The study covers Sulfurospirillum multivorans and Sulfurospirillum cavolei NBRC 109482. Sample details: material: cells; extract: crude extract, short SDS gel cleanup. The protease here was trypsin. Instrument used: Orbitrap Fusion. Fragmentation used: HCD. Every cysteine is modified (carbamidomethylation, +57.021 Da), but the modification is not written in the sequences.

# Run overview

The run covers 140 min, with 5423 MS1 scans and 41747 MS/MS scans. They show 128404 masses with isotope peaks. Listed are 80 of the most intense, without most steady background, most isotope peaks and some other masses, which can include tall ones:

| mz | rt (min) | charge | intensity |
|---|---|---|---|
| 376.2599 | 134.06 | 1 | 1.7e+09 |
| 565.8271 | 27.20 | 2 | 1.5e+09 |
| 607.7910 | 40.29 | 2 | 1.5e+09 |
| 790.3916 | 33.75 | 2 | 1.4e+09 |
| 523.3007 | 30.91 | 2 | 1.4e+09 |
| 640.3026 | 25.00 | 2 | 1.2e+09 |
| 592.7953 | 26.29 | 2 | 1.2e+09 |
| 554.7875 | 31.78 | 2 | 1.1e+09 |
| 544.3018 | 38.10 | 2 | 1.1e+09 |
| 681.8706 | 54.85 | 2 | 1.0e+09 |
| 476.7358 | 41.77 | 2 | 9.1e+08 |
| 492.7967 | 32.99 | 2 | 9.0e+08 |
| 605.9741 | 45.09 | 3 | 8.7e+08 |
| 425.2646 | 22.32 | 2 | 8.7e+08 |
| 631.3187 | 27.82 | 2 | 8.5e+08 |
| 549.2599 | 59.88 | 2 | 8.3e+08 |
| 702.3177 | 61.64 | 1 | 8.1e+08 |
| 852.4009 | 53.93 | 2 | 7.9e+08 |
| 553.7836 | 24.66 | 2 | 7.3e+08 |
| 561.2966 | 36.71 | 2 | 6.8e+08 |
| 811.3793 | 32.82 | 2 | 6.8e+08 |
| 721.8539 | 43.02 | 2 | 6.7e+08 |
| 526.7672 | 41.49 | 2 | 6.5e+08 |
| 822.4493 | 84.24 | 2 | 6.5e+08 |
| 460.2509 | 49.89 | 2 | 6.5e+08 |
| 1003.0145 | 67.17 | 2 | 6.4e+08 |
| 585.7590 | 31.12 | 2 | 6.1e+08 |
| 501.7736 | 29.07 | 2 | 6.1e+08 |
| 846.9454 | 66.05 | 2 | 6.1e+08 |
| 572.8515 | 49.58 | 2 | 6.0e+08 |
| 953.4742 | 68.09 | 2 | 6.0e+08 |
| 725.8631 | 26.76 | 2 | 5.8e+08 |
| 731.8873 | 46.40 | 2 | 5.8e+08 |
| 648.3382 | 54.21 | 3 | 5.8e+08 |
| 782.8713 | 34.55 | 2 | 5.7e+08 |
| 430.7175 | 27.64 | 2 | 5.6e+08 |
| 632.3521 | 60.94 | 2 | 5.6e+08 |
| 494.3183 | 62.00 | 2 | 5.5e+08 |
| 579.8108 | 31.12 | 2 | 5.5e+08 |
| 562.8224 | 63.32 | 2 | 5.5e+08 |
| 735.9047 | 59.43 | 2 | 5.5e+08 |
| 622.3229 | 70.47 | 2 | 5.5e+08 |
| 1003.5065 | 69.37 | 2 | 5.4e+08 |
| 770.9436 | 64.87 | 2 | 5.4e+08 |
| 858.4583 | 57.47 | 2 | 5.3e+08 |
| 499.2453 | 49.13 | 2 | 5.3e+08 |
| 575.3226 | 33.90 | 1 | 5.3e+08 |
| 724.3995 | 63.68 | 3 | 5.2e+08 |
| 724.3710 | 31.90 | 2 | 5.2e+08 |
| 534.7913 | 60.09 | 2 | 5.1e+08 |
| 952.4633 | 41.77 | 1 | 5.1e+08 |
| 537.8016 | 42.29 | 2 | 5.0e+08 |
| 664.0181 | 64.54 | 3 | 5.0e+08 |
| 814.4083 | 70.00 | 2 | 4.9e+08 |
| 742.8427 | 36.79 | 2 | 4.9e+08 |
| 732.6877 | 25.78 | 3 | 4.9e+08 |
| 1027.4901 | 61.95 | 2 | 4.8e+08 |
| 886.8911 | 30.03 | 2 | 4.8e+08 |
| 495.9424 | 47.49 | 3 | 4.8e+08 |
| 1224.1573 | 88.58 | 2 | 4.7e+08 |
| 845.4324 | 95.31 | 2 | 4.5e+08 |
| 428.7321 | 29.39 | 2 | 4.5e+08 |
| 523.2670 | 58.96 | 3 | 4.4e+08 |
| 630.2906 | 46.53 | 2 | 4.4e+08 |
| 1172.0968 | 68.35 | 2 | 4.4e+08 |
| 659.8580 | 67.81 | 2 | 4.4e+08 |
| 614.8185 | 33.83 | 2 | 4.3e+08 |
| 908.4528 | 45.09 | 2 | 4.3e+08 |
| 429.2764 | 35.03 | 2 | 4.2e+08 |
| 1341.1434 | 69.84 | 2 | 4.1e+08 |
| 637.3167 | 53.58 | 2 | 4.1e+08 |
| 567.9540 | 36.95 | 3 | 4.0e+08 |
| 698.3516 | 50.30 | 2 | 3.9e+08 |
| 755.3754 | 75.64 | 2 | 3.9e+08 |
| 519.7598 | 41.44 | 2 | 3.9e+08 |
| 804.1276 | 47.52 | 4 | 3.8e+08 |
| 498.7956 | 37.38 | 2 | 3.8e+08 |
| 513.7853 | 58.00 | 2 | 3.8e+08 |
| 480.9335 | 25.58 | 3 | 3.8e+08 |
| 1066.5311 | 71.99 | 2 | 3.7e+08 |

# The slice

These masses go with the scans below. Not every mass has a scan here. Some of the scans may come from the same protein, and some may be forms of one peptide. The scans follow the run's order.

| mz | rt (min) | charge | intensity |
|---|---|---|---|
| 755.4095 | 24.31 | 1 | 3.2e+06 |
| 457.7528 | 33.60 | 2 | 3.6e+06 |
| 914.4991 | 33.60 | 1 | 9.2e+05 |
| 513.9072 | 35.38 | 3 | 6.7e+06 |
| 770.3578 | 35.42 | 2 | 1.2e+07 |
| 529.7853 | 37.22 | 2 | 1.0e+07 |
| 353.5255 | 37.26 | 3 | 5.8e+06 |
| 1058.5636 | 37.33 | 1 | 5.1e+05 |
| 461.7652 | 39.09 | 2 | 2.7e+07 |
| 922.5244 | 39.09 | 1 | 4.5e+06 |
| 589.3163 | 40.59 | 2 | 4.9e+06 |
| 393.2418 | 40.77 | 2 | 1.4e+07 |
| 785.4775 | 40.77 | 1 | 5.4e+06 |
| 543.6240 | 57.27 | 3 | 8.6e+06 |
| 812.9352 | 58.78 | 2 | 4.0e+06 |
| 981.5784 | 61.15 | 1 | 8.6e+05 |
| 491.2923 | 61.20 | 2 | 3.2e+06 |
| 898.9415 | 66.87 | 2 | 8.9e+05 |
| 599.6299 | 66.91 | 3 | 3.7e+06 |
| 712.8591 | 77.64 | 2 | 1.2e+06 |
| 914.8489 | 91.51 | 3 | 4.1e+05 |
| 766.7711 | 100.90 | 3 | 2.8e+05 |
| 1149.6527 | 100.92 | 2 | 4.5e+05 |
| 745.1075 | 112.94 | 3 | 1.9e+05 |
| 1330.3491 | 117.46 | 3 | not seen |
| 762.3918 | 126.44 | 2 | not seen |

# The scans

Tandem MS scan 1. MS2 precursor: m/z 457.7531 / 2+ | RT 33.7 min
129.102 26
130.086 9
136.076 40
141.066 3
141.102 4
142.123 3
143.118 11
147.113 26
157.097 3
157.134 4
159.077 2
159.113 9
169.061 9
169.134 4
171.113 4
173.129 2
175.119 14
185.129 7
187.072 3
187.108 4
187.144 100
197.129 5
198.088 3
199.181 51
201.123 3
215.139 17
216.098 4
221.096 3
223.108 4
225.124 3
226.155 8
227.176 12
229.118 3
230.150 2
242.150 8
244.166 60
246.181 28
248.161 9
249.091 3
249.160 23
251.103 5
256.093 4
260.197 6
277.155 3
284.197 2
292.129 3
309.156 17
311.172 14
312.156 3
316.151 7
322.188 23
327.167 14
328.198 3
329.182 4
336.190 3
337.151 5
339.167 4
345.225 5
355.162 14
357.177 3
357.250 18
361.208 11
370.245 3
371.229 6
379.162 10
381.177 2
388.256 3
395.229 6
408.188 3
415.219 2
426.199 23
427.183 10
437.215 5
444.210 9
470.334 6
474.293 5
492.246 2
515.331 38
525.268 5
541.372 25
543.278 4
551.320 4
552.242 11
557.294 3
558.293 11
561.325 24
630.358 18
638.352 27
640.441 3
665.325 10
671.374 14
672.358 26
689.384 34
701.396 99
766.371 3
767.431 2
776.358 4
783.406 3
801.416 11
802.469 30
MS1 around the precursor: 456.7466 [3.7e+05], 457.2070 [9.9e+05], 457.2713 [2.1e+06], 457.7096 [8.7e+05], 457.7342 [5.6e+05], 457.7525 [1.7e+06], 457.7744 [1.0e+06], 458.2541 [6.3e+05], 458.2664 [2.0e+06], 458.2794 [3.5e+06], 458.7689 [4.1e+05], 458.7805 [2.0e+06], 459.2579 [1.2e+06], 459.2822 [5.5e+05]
Ranking: {"LYSYQLK": "90%"}
Identified fragments:
y1	147.113
y2	260.197
y3	388.256
y4	551.320
y5	638.352
y6	801.416
b2	277.155
y1-H2O	129.102
y1-NH3	130.086
y3-H2O	370.245
y3-NH3	371.229
y6-H2O	783.406
a2	249.160
a3	336.190
imm. Y	136.076
Looks chimeric with: ILQSIDVK, charge 2, m/z 458.28; its peaks: b2 227.176, y2 246.181, y3 361.208, y4 474.293, y5 561.325, y6 689.384, y7 802.469

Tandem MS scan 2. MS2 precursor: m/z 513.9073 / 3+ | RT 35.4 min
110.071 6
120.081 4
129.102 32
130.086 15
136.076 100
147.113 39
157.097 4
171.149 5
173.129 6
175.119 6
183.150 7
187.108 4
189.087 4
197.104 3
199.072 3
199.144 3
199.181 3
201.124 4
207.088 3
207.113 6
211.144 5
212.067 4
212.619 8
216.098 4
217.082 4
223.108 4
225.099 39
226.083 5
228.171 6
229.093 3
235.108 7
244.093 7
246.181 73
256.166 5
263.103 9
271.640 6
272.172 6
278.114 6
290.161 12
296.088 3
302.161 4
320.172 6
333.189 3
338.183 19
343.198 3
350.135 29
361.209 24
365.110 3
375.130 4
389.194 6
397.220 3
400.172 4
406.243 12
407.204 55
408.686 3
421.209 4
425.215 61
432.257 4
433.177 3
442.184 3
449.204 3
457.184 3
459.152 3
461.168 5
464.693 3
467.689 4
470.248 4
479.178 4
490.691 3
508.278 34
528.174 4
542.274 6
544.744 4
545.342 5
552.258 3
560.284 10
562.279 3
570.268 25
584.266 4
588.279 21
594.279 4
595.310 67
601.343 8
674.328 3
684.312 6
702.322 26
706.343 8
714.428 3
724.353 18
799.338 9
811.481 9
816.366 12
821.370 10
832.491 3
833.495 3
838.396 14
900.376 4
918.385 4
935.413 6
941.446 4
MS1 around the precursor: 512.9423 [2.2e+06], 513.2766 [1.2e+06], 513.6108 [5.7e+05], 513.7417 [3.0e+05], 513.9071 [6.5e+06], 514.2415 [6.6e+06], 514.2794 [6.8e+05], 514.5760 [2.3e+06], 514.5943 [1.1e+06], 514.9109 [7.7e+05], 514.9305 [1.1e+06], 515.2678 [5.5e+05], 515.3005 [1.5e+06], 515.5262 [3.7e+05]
Ranking: {"HSLSYNNESFDVK": "99%"}
Identified fragments:
y1	147.113
y2	246.181
y3	361.209
y4	508.278
y5	595.310
y6	724.353
y7	838.396
b2	225.099
b3	338.183
b4	425.215
b5	588.279
b6	702.322
b7	816.366
b7++	408.686
y1-H2O	129.102
y1-NH3	130.086
y2-H2O	228.171
y3-H2O	343.198
y6-H2O	706.343
y7-NH3	821.370
y8-NH3	935.413
b2-H2O	207.088
b3-H2O	320.172
b4-H2O	407.204
b5-H2O	570.268
b6-H2O	684.312
b7-NH3	799.338
b7-NH3++	400.172
b8-NH3++	464.693
a2	197.104
a4	397.220
a5	560.284
a6	674.328
int(SL-CO)	173.129
int(ES-CO)	189.087
int(ES-H2O)	199.072
int(SL)	201.124
int(SF-CO)	207.113
int(NE-CO)	216.098
int(ES)	217.082
int(NE-H2O)	226.083
int(NN)	229.093
int(SF)	235.108
int(NE)	244.093
int(FD)	263.103
int(YN)	278.114
int(SFD)	350.135
int(SFDV)	449.204
int(ESFD)	479.178
imm. H	110.071
imm. F	120.081
imm. Y	136.076

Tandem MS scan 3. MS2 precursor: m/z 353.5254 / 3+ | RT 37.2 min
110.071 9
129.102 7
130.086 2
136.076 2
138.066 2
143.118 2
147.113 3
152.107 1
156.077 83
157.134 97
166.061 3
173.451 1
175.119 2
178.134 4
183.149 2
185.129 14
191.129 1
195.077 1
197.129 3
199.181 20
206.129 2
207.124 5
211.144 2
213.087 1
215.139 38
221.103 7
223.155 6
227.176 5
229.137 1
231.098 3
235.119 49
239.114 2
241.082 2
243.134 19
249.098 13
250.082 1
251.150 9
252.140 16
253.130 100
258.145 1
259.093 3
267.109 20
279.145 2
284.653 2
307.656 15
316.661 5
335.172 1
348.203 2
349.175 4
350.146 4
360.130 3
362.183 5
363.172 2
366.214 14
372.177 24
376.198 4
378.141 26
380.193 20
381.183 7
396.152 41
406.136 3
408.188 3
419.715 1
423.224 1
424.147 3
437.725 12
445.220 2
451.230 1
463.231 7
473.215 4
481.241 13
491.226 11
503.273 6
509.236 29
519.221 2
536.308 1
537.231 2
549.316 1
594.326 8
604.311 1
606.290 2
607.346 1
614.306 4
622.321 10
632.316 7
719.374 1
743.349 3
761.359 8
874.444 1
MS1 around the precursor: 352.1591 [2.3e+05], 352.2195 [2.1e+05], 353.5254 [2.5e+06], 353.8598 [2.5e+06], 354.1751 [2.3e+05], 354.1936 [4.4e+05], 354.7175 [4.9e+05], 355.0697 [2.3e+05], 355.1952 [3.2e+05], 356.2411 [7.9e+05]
Ranking: {"ALLEEHLPH": "99%"}
Identified fragments:
y1	156.077
y2	253.130
y3	366.214
y4	503.273
y4++	252.140
y5	632.316
y5++	316.661
y6	761.359
y6++	381.183
y7	874.444
y7++	437.725
b2	185.129
y1-H2O	138.066
y2-H2O	235.119
y3-H2O	348.203
y5-H2O	614.306
y5-H2O++	307.656
y6-H2O	743.349
y6-H2O++	372.177
a2	157.134
int(LP-CO)	183.149
int(LL-CO)	199.181
int(LP)	211.144
int(LE-CO)	215.139
int(HL-CO)	223.155
int(LL)	227.176
int(EE-CO)	231.098
int(EH-CO)	239.114
int(EE-H2O)	241.082
int(LE)	243.134
int(EH-H2O)	249.098
int(HL)	251.150
int(EE)	259.093
int(EH)	267.109
int(EHL-H2O)	362.183
int(EEH-H2O)	378.141
int(EHL)	380.193
int(EEH)	396.152
int(LEEH)	509.236
imm. H	110.071

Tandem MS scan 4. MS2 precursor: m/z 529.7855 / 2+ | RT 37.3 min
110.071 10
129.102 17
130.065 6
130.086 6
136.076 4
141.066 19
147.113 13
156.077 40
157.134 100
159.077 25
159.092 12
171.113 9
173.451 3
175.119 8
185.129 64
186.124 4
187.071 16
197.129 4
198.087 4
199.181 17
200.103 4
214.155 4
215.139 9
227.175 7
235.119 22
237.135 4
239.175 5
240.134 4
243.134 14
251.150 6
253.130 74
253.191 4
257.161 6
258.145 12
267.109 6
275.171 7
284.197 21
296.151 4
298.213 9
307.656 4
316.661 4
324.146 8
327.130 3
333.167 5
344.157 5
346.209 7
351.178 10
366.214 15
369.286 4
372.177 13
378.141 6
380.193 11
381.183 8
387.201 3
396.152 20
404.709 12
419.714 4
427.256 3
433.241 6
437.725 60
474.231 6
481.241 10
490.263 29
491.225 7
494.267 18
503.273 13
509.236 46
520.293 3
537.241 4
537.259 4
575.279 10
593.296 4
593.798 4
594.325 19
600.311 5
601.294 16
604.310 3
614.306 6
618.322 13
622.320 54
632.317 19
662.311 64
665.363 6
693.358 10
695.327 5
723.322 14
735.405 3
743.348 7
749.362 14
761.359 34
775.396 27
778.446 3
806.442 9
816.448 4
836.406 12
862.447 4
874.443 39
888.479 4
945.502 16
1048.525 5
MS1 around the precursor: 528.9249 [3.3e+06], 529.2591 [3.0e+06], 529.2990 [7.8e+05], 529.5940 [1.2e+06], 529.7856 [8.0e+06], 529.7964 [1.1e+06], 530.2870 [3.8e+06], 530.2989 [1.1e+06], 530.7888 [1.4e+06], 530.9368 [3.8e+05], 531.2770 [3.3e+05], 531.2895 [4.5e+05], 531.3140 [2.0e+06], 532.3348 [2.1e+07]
Same neutral mass as scan 3, in a different charge state and at about the same time. The peaks in common include that scan's y3, y4, y5, y5++, y6, y6++, y7 and y7++.
Ranking: {"ALLEEHLPH": "99%"}
Identified fragments:
y1	156.077
y2	253.130
y3	366.214
y4	503.273
y5	632.317
y5++	316.661
y6	761.359
y6++	381.183
y7	874.443
y7++	437.725
y8++	494.267
b2	185.129
b3	298.213
b4	427.256
b6	693.358
b7	806.442
y2-H2O	235.119
y5-H2O	614.306
y5-H2O++	307.656
y6-H2O	743.348
y6-H2O++	372.177
a2	157.134
a6	665.363
a7	778.446
int(LL-CO)	199.181
int(LE-CO)	215.139
int(LL)	227.175
int(LE)	243.134
int(HL)	251.150
int(EH)	267.109
int(EEH-H2O)	378.141
int(EHL)	380.193
int(EEH)	396.152
int(LEEH)	509.236
imm. H	110.071

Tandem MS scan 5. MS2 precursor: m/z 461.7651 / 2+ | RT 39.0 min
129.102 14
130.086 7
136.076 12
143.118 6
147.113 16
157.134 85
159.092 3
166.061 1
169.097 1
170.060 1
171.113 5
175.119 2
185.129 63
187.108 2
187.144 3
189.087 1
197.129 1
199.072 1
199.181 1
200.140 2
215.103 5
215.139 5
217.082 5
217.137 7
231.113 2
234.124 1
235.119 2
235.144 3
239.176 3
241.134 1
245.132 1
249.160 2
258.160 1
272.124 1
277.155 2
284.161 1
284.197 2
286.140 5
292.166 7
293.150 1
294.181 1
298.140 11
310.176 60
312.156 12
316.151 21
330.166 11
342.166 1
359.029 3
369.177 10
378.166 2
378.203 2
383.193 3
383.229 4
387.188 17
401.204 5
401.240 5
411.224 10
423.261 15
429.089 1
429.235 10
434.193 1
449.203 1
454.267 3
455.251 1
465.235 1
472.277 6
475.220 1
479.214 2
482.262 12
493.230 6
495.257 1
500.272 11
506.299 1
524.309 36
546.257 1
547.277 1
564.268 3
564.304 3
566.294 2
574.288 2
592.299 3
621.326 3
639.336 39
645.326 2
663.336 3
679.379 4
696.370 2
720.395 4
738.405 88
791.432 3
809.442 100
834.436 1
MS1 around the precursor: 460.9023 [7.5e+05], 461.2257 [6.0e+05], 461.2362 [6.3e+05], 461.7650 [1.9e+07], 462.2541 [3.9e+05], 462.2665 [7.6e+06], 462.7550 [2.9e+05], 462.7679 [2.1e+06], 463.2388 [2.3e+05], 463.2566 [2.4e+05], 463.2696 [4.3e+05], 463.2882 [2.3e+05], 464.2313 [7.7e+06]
Ranking: {"IAVDTLYK": "99%"}
Identified fragments:
y1	147.113
y2	310.176
y3	423.261
y4	524.309
y5	639.336
y6	738.405
y7	809.442
b2	185.129
b3	284.197
b5	500.272
y1-H2O	129.102
y1-NH3	130.086
y2-H2O	292.166
y2-NH3	293.150
y4-H2O	506.299
y5-H2O	621.326
y6-H2O	720.395
y7-H2O	791.432
b5-H2O	482.262
a2	157.134
a5	472.277
int(AV-CO)	143.118
int(AV)	171.113
int(VD-CO)	187.108
int(TL-CO)	187.144
int(DT-CO)	189.087
int(TL-H2O)	197.129
int(DT-H2O)	199.072
int(VD)	215.103
int(TL)	215.139
int(DT)	217.082
int(LY-CO)	249.160
int(LY)	277.155
int(AVD)	286.140
int(VDT-H2O)	298.140
int(DTL-H2O)	312.156
int(VDT)	316.151
int(DTL)	330.166
int(TLY)	378.203
int(AVDT)	387.188
int(VDTL)	429.235
int(DTLY)	493.230
imm. Y	136.076

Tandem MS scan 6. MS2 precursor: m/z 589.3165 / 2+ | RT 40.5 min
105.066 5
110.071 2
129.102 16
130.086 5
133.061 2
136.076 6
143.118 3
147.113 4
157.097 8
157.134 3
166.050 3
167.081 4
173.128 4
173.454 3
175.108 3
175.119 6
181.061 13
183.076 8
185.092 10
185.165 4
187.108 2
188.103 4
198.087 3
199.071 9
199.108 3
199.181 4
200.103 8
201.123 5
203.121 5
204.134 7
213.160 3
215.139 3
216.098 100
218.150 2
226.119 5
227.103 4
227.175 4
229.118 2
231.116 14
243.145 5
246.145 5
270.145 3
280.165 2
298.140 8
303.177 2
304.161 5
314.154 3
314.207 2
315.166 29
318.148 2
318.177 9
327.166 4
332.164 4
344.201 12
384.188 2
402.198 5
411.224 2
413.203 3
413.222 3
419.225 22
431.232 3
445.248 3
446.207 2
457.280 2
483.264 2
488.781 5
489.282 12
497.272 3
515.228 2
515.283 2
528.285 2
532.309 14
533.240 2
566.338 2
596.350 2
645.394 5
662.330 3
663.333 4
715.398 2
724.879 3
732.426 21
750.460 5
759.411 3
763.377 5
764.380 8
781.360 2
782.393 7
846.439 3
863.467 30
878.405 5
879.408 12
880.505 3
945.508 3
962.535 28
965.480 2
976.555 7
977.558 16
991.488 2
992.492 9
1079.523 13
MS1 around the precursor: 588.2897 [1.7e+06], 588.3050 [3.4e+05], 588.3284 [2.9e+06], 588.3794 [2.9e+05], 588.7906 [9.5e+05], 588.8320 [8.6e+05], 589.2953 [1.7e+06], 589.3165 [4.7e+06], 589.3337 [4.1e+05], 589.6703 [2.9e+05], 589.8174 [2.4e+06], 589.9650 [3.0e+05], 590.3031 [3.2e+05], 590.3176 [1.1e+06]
Ranking: {"SQVMSIITNKG": "99%"}
Identified fragments:
y2	204.134
y3	318.177
y4	419.225
y5	532.309
y6	645.394
y7	732.426
y8	863.467
y9	962.535
b2	216.098
b3	315.166
b4	446.207
b5	533.240
b7	759.411
y2-NH3	187.108
y4-NH3	402.198
y5-NH3	515.283
y7-NH3	715.398
y8-NH3	846.439
y9-NH3	945.508
b2-H2O	198.087
b2-NH3	199.071
b3-NH3	298.140
b5-H2O	515.228
a2	188.103
int(SI-CO)	173.128
int(II-CO)	199.181
int(SI)	201.123
int(VM-CO)	203.121
int(IT)	215.139
int(II)	227.175
int(VM)	231.116
int(NK)	243.145
int(MSI-H2O)	314.154
int(SII)	314.207
int(VMS)	318.148
int(MSI)	332.164
int(VMSI)	431.232
int(MSII)	445.248
int(ITNK)	457.280

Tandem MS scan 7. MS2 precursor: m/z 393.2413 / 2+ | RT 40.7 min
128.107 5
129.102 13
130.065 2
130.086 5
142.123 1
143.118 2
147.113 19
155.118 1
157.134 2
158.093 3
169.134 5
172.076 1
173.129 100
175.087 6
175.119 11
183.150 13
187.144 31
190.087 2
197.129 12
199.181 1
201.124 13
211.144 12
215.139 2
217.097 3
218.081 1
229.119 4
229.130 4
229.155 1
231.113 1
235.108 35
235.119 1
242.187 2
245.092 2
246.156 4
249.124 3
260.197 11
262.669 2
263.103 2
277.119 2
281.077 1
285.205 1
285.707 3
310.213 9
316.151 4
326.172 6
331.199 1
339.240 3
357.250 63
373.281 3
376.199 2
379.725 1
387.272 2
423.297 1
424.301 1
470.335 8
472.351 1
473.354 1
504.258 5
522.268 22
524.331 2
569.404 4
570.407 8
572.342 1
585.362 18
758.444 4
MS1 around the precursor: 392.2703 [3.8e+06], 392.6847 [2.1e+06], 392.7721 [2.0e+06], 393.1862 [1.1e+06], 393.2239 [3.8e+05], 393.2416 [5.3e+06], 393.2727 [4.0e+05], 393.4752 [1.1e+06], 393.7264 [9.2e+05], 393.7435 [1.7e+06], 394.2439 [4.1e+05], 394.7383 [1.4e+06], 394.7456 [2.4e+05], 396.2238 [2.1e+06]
Ranking: {"SIDIPLK": "99%"}
Identified fragments:
y1	147.113
y2	260.197
y3	357.250
y4	470.335
y5	585.362
b2	201.124
b3	316.151
y1-H2O	129.102
y1-NH3	130.086
y2-H2O	242.187
y3-H2O	339.240
a2	173.129
int(IP-CO)	183.150
int(IP)	211.144
int(ID)	229.119
int(DIP)	326.172

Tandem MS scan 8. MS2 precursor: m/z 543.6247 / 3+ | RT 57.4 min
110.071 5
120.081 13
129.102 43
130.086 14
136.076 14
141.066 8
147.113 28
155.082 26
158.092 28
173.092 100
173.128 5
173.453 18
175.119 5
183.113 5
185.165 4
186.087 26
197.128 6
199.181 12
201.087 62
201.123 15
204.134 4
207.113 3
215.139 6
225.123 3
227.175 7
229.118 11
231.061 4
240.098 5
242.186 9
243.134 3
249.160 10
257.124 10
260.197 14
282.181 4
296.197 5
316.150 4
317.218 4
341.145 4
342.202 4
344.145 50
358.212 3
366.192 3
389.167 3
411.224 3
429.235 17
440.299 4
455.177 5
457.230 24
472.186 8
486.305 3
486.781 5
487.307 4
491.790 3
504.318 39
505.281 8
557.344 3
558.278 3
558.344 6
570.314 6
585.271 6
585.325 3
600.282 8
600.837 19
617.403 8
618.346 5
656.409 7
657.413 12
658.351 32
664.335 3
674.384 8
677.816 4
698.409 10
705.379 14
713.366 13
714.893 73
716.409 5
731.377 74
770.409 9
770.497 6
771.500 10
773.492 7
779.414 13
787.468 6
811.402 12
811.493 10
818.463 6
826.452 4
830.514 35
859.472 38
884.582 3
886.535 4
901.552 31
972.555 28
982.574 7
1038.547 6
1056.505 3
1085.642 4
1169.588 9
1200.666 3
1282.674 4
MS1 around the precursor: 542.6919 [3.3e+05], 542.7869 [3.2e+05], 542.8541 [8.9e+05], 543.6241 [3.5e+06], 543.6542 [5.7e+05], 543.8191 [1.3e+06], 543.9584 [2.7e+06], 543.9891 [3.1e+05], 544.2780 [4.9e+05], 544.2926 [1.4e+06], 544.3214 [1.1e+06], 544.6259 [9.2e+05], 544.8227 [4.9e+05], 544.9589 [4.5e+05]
Ranking: no confident match
Part of the spectrum fits: LLDKEVLLSSDVIGK, charge 3, m/z 543.65; its peaks: y1 147.113, y2 204.134, b2 227.175, y3 317.218, b3 342.202, y6 618.346, b6 698.409, y7 705.379, b7 811.493, y8 818.463

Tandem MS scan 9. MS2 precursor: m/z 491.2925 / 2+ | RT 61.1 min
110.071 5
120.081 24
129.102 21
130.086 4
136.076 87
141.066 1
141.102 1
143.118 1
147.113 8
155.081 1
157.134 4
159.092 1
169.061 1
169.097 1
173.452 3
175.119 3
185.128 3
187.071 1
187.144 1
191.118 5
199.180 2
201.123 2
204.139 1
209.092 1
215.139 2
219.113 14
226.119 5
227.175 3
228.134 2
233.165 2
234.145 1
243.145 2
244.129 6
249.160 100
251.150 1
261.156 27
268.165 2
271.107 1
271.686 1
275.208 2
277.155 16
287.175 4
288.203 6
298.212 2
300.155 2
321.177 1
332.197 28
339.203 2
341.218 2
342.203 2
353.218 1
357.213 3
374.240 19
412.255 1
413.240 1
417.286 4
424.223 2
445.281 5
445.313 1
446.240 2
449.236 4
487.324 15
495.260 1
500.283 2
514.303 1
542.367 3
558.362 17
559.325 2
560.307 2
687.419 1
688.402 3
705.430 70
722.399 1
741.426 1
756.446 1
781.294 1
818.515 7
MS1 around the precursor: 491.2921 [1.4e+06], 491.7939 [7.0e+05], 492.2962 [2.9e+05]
Ranking: {"YIFALLNK": "99%"}
Identified fragments:
y1	147.113
y2	261.156
y3	374.240
y4	487.324
y5	558.362
y6	705.430
y6++	353.218
y7	818.515
b2	277.155
b3	424.223
b4	495.260
y1-H2O	129.102
y1-NH3	130.086
y2-H2O	243.145
y2-NH3	244.129
y3-NH3	357.213
y6-NH3	688.402
a2	249.160
int(AL-CO)	157.134
int(AL)	185.128
int(FA-CO)	191.118
int(LL-CO)	199.180
int(FA)	219.113
int(LL)	227.175
int(LN)	228.134
int(ALL)	298.212
int(IFA)	332.197
int(LLN)	341.218
int(ALLN)	412.255
int(IFAL)	445.281
imm. F	120.081
imm. Y	136.076

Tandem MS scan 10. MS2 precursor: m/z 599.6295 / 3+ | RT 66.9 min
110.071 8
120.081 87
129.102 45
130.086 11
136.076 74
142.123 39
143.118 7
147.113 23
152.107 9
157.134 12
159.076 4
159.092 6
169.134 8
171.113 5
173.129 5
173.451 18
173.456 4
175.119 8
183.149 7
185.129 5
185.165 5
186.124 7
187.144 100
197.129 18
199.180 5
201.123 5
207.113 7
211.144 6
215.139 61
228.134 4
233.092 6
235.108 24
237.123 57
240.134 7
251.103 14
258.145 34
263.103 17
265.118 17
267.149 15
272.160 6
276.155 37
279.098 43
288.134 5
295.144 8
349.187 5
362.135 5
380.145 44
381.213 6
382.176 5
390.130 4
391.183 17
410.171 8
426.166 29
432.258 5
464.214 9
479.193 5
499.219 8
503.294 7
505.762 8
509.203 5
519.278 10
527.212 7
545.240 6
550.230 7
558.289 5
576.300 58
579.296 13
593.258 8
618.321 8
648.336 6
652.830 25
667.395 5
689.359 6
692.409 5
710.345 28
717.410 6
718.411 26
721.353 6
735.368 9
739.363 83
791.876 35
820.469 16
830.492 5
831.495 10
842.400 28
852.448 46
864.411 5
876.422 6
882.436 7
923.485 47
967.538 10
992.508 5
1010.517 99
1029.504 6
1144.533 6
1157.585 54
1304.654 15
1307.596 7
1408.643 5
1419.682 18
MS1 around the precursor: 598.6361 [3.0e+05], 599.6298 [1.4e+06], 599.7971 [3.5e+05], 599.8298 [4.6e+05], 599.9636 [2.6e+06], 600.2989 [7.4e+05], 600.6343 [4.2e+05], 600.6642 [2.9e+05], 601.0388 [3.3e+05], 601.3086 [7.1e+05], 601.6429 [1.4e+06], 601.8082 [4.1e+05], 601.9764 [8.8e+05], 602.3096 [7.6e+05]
Ranking: {"ITYDFFSALYGKDEK": "99%"}
Identified fragments:
y1	147.113
y2	276.155
y3	391.183
y4	519.278
y5	576.300
y6	739.363
y7	852.448
y8	923.485
y9	1010.517
y9++	505.762
y10	1157.585
y10++	579.296
y11	1304.654
y11++	652.830
y12	1419.682
y12++	710.345
y13++	791.876
y14++	842.400
b2	215.139
y1-H2O	129.102
y1-NH3	130.086
y2-H2O	258.145
y5-H2O	558.289
y6-H2O	721.353
y9-H2O	992.508
b2-H2O	197.129
a2	187.144
int(AL-CO)	157.134
int(SA)	159.076
int(AL)	185.129
int(GK)	186.124
int(FS-CO)	207.113
int(FS)	235.108
int(TY-CO)	237.123
int(YD-CO)	251.103
int(DF)	263.103
int(TY)	265.118
int(FF-CO)	267.149
int(SAL)	272.160
int(YD)	279.098
int(FF)	295.144
int(YGK)	349.187
int(TYD-H2O)	362.135
int(TYD)	380.145
int(FFS)	382.176
int(DFF)	410.171
int(YDF)	426.166
int(YGKD)	464.214
int(TYDF)	527.212
imm. F	120.081
imm. Y	136.076
Looks chimeric with: EIEWNLKDPIKVQIADASGLR, charge 4, m/z 599.58; its peaks: y1 175.119, y4 432.258, y5 503.294, y6 618.321, y7 689.359

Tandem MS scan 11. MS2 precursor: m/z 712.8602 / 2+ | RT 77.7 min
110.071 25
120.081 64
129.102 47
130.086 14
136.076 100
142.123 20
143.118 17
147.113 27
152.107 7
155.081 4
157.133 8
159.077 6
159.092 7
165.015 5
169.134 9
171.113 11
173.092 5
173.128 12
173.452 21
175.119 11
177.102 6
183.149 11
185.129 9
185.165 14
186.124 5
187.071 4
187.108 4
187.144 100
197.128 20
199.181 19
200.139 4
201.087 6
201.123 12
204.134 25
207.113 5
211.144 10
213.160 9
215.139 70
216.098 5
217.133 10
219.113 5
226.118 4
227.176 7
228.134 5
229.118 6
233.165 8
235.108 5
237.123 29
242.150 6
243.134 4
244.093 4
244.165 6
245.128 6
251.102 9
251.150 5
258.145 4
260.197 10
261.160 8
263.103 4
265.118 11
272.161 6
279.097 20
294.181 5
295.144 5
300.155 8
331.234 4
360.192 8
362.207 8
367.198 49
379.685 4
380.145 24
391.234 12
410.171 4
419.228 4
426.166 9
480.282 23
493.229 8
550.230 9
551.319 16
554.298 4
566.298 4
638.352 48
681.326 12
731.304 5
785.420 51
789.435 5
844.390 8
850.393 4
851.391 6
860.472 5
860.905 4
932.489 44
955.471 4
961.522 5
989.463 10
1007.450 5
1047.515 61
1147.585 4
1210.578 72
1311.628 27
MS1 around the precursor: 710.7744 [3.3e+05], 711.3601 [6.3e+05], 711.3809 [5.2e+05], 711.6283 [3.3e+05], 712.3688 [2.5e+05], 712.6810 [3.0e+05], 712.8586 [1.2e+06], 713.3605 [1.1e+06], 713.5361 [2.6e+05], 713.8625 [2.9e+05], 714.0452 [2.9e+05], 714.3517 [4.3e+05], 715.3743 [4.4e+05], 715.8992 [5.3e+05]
Against scan 10, this peptide measures about 372.16 Da lighter. Shared peaks include that scan's b2 and y1. Moved by the same mass: that scan's y5 to 204.134 (y2 here), y6 to 367.198 (y3 here), y7 to 480.282 (y4 here), y8 to 551.319 (y5 here), y9 to 638.352 (y6 here).
Ranking: {"ITYDFFSALYGK": "99%"}
Identified fragments:
y1	147.113
y2	204.134
y3	367.198
y4	480.282
y5	551.319
y6	638.352
y7	785.420
y8	932.489
y9	1047.515
y10	1210.578
y11	1311.628
b2	215.139
b4	493.229
y1-H2O	129.102
y1-NH3	130.086
y2-H2O	186.124
y2-NH3	187.108
b2-H2O	197.128
b3-H2O	360.192
a2	187.144
int(AL-CO)	157.133
int(SA)	159.077
int(AL)	185.129
int(FS-CO)	207.113
int(FS)	235.108
int(TY-CO)	237.123
int(YD-CO)	251.102
int(DF)	263.103
int(TY)	265.118
int(SAL)	272.161
int(YD)	279.097
int(FF)	295.144
int(TYD)	380.145
int(DFF)	410.171
int(FSAL)	419.228
int(YDF)	426.166
imm. F	120.081
imm. Y	136.076

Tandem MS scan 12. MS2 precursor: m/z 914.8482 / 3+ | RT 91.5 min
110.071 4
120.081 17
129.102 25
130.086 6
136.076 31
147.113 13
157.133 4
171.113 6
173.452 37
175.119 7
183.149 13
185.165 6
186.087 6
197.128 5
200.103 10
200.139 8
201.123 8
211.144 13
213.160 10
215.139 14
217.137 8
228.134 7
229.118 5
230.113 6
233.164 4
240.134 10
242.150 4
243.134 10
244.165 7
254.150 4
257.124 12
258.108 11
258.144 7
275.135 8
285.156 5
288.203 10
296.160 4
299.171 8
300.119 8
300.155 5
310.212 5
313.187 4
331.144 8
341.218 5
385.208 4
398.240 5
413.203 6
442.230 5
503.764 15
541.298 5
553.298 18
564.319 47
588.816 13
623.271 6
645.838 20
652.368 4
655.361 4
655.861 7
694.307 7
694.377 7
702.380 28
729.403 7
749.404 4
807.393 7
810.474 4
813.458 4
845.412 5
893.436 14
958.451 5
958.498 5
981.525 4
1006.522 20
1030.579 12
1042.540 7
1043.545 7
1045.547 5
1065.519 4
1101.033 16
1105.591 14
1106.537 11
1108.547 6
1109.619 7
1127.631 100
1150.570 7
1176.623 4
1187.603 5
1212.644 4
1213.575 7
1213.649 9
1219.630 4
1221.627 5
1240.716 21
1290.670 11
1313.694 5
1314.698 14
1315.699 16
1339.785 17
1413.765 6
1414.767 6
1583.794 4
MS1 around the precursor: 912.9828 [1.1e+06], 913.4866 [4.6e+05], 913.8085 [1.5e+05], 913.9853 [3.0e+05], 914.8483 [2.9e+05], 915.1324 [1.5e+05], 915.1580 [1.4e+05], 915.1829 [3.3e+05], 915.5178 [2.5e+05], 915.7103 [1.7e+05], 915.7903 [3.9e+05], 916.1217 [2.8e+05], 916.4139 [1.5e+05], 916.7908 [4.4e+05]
Ranking: {"TQSKGDLYLVANIVLPPLASLDSSLK": "90%"}
Identified fragments:
y1	147.113
y7	749.404
y10	1030.579
y11	1127.631
y11++	564.319
y12	1240.716
y13	1339.785
b2	230.113
b8	893.436
b9	1006.522
b9++	503.764
b10	1105.591
b10++	553.298
b11	1176.623
b11++	588.816
b12	1290.670
b12++	645.838
b13++	702.380
y1-H2O	129.102
y1-NH3	130.086
y11-H2O	1109.619
y16-H2O++	810.474
b3-NH3	300.119
int(VA)	171.113
int(LP-CO)	183.149
int(LV-CO)	185.165
int(AN)	186.087
int(NI-CO)	200.139
int(SL)	201.123
int(LP)	211.144
int(LV)	213.160
int(NI)	228.134
int(DL)	229.118
int(VAN)	285.156
int(ANI)	299.171
int(VLP)	310.212
int(LVAN)	398.240
imm. Y	136.076

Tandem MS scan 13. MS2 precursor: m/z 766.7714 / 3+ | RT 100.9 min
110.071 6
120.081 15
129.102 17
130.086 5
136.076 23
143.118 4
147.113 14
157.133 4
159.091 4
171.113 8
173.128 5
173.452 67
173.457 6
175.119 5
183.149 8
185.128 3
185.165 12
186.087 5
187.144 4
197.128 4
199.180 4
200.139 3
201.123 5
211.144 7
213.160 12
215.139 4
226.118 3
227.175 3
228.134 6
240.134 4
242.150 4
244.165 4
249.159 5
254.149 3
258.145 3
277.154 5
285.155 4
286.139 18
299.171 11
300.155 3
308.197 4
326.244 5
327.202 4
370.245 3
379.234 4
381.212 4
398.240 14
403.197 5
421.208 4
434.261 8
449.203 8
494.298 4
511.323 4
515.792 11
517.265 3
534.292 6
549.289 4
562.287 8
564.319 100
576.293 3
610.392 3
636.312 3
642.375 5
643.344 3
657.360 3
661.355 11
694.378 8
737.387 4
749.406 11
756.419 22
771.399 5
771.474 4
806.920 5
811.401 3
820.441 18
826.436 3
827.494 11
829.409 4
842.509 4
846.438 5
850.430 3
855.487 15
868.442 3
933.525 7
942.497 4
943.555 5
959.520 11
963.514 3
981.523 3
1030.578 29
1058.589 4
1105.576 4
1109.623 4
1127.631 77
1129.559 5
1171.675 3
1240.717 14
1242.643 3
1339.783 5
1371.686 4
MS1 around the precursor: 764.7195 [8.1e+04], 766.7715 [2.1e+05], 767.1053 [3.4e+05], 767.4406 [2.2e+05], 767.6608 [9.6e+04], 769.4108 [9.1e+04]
Compared with scan 12, this peptide measures about 444.23 Da lighter. Shared peaks include scan 12's y1, y7, y10, y11, y11++, y12 and y13. Shifted by that mass: that scan's b8 to 449.203 (b4 here), b9 to 562.287 (b5 here), b10 to 661.355 (b6 here), b12 to 846.438 (b8 here).
Ranking: {"GDLYLVANIVLPPLASLDSSLK": "99%"}
Identified fragments:
y1	147.113
y4	434.261
y5	549.289
y7	749.406
y8	820.441
y9	933.525
y10	1030.578
y10++	515.792
y11	1127.631
y11++	564.319
y12	1240.717
y13	1339.783
b3	286.139
b4	449.203
b5	562.287
b6	661.355
b8	846.438
b9	959.520
b10	1058.589
b11	1171.675
y1-H2O	129.102
y1-NH3	130.086
y11-H2O	1109.623
b6-H2O	643.344
b8-NH3	829.409
b9-NH3	942.497
a3	258.145
a4	421.208
a5	534.292
int(VA-CO)	143.118
int(LA-CO)	157.133
int(VA)	171.113
int(SL-CO)	173.128
int(LP-CO)	183.149
int(LA)	185.128
int(LV-CO)	185.165
int(AN)	186.087
int(NI-CO)	200.139
int(SL)	201.123
int(LP)	211.144
int(LV)	213.160
int(NI)	228.134
int(LY-CO)	249.159
int(LY)	277.154
int(VAN)	285.155
int(ANI)	299.171
int(LPP)	308.197
int(IVL)	326.244
int(NIV)	327.202
int(PPLA)	379.234
int(LVAN)	398.240
imm. Y	136.076

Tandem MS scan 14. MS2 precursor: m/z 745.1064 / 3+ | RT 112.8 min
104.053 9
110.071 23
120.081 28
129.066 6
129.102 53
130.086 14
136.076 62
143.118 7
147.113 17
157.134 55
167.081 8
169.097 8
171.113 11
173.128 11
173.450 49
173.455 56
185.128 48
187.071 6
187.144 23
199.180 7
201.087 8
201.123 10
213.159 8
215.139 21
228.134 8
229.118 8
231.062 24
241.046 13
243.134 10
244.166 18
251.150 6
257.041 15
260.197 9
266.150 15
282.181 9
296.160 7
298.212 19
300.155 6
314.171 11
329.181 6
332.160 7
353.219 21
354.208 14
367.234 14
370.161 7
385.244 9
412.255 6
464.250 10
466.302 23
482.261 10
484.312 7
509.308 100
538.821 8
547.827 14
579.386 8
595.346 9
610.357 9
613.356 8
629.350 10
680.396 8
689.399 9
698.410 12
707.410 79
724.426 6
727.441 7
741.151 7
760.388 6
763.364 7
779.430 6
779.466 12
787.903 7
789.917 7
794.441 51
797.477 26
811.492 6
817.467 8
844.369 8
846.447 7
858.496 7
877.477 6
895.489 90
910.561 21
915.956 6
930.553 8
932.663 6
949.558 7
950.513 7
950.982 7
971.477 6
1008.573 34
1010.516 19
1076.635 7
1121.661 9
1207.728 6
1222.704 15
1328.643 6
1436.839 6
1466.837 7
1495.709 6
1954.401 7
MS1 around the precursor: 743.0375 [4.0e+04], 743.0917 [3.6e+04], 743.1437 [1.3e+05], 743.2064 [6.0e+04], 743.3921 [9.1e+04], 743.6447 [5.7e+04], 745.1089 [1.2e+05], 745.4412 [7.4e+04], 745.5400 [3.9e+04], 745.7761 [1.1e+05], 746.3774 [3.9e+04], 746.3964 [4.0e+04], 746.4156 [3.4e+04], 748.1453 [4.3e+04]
Ranking: {"ALLSVLEAITTLITSPTPPAPK": "99%"}
Identified fragments:
y1	147.113
y2	244.166
y4	412.255
y5	509.308
y6	610.357
y7	707.410
y7++	354.208
y8	794.441
y9	895.489
y10	1008.573
y11	1121.661
y12	1222.704
y14	1436.839
b2	185.128
b3	298.212
b4	385.244
b5	484.312
b8	797.477
b9	910.561
y1-H2O	129.102
y1-NH3	130.086
y7-H2O	689.399
y9-H2O	877.477
b4-H2O	367.234
b5-H2O	466.302
b6-H2O	579.386
b8-H2O	779.466
b12-H2O	1207.728
a2	157.134
int(PA)	169.097
int(LS-CO)	173.128
int(IT-CO)	187.144
int(EA)	201.087
int(LS)	201.123
int(VL)	213.159
int(IT)	215.139
int(LE)	243.134
int(PPA)	266.150
int(PTP)	296.160
int(LEA)	314.171
int(PTPPA)	464.250

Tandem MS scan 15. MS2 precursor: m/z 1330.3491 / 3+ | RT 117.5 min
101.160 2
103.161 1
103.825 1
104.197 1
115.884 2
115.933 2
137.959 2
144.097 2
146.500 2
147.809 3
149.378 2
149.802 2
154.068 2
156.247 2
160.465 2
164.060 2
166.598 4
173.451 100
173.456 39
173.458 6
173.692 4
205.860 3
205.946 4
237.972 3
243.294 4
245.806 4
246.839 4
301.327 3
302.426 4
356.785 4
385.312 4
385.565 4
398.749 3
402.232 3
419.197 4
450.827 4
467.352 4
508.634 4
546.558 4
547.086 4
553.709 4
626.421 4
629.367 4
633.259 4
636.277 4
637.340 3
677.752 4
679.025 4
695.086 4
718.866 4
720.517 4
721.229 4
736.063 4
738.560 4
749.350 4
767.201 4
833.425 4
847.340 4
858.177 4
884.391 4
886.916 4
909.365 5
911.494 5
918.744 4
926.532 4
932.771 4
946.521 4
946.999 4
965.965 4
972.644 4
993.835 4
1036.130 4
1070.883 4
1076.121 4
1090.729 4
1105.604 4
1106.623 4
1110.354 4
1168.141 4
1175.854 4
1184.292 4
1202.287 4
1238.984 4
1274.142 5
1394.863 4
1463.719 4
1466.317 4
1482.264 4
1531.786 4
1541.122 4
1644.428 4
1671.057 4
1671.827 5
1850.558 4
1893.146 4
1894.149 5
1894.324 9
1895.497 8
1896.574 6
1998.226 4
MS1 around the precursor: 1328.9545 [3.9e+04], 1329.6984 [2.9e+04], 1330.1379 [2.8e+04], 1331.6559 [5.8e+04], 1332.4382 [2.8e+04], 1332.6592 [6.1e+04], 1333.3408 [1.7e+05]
Ranking: unknown

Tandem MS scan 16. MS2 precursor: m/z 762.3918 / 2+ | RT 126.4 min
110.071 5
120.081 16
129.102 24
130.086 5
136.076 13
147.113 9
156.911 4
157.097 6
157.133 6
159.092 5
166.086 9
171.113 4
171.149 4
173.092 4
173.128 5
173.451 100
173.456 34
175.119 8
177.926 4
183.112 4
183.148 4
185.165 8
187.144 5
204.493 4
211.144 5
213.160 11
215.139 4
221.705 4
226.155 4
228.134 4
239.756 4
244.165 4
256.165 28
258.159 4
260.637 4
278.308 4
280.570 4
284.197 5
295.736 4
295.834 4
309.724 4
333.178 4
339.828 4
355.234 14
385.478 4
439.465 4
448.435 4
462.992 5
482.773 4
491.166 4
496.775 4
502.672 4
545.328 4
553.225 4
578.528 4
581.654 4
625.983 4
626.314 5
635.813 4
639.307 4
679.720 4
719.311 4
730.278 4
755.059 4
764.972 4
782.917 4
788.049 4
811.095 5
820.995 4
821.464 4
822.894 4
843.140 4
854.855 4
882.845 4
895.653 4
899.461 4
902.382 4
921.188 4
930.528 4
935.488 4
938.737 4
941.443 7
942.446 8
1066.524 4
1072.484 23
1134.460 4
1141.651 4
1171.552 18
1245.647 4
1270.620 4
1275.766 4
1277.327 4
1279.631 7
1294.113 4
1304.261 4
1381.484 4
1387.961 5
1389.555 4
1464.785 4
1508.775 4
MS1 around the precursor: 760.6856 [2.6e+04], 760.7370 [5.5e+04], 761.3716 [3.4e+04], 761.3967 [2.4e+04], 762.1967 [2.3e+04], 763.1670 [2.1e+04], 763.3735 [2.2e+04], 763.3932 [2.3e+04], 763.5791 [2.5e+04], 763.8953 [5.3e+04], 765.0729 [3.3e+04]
Ranking: no confident match

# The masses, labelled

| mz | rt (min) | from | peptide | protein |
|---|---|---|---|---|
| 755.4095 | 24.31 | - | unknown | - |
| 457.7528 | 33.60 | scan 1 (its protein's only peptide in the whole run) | LYSYQLK | Na+/H+ antiporter NhaD type (A0AA86E1R6) (rests on one peptide) |
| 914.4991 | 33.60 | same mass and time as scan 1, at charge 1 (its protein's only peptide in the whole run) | LYSYQLK | Na+/H+ antiporter NhaD type (A0AA86E1R6) (rests on one peptide) |
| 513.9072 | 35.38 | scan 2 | HSLSYNNESFDVK | cbpA |
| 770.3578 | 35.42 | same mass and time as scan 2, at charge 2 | HSLSYNNESFDVK | cbpA |
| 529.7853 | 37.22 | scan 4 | ALLEEHLPH | cbpA |
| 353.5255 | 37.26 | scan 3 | ALLEEHLPH | cbpA |
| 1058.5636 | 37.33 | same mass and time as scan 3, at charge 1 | ALLEEHLPH | cbpA |
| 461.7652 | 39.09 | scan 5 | IAVDTLYK | cbpA |
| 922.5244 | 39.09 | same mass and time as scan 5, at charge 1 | IAVDTLYK | cbpA |
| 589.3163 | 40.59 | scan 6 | SQVMSIITNKG | Oligoribonuclease (A0AA86ANY1) |
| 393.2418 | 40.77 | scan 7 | SIDIPLK | cbpA |
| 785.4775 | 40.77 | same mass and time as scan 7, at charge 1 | SIDIPLK | cbpA |
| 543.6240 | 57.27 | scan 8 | unknown | - |
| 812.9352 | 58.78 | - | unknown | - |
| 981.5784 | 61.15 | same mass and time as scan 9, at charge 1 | YIFALLNK | Oligoribonuclease (A0AA86ANY1) |
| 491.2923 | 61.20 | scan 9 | YIFALLNK | Oligoribonuclease (A0AA86ANY1) |
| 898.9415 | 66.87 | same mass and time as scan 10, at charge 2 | ITYDFFSALYGKDEK | Oligoribonuclease (A0AA86ANY1) |
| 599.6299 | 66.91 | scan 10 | ITYDFFSALYGKDEK | Oligoribonuclease (A0AA86ANY1) |
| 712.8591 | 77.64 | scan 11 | ITYDFFSALYGK | Oligoribonuclease (A0AA86ANY1) |
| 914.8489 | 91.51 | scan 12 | TQSKGDLYLVANIVLPPLASLDSSLK | cbpA |
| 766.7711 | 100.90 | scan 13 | GDLYLVANIVLPPLASLDSSLK | cbpA |
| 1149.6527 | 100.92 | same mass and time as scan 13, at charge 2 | GDLYLVANIVLPPLASLDSSLK | cbpA |
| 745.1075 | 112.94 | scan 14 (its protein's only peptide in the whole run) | ALLSVLEAITTLITSPTPPAPK | CRISPR-associated RecB family exonuclease Cas4a (A0AA86AMN1) (rests on one peptide) |
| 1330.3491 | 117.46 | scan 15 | unknown | - |
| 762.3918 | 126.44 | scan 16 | unknown | - |

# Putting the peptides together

- Scans 2, 3, 4, 5, 7, 12 and 13: 6 peptides of Curved DNA-binding protein CbpA (cbpA, A0AA86AMX5). These scans cover residues 151-163, 212-218, 226-233 and 261-295 of its 295 residues.
- Scans 6, 9, 10 and 11: 4 peptides of Oligoribonuclease (SMUL_1947, A0AA86ANY1). These scans cover residues 119-133, 182-189 and 331-341 of its 341 residues.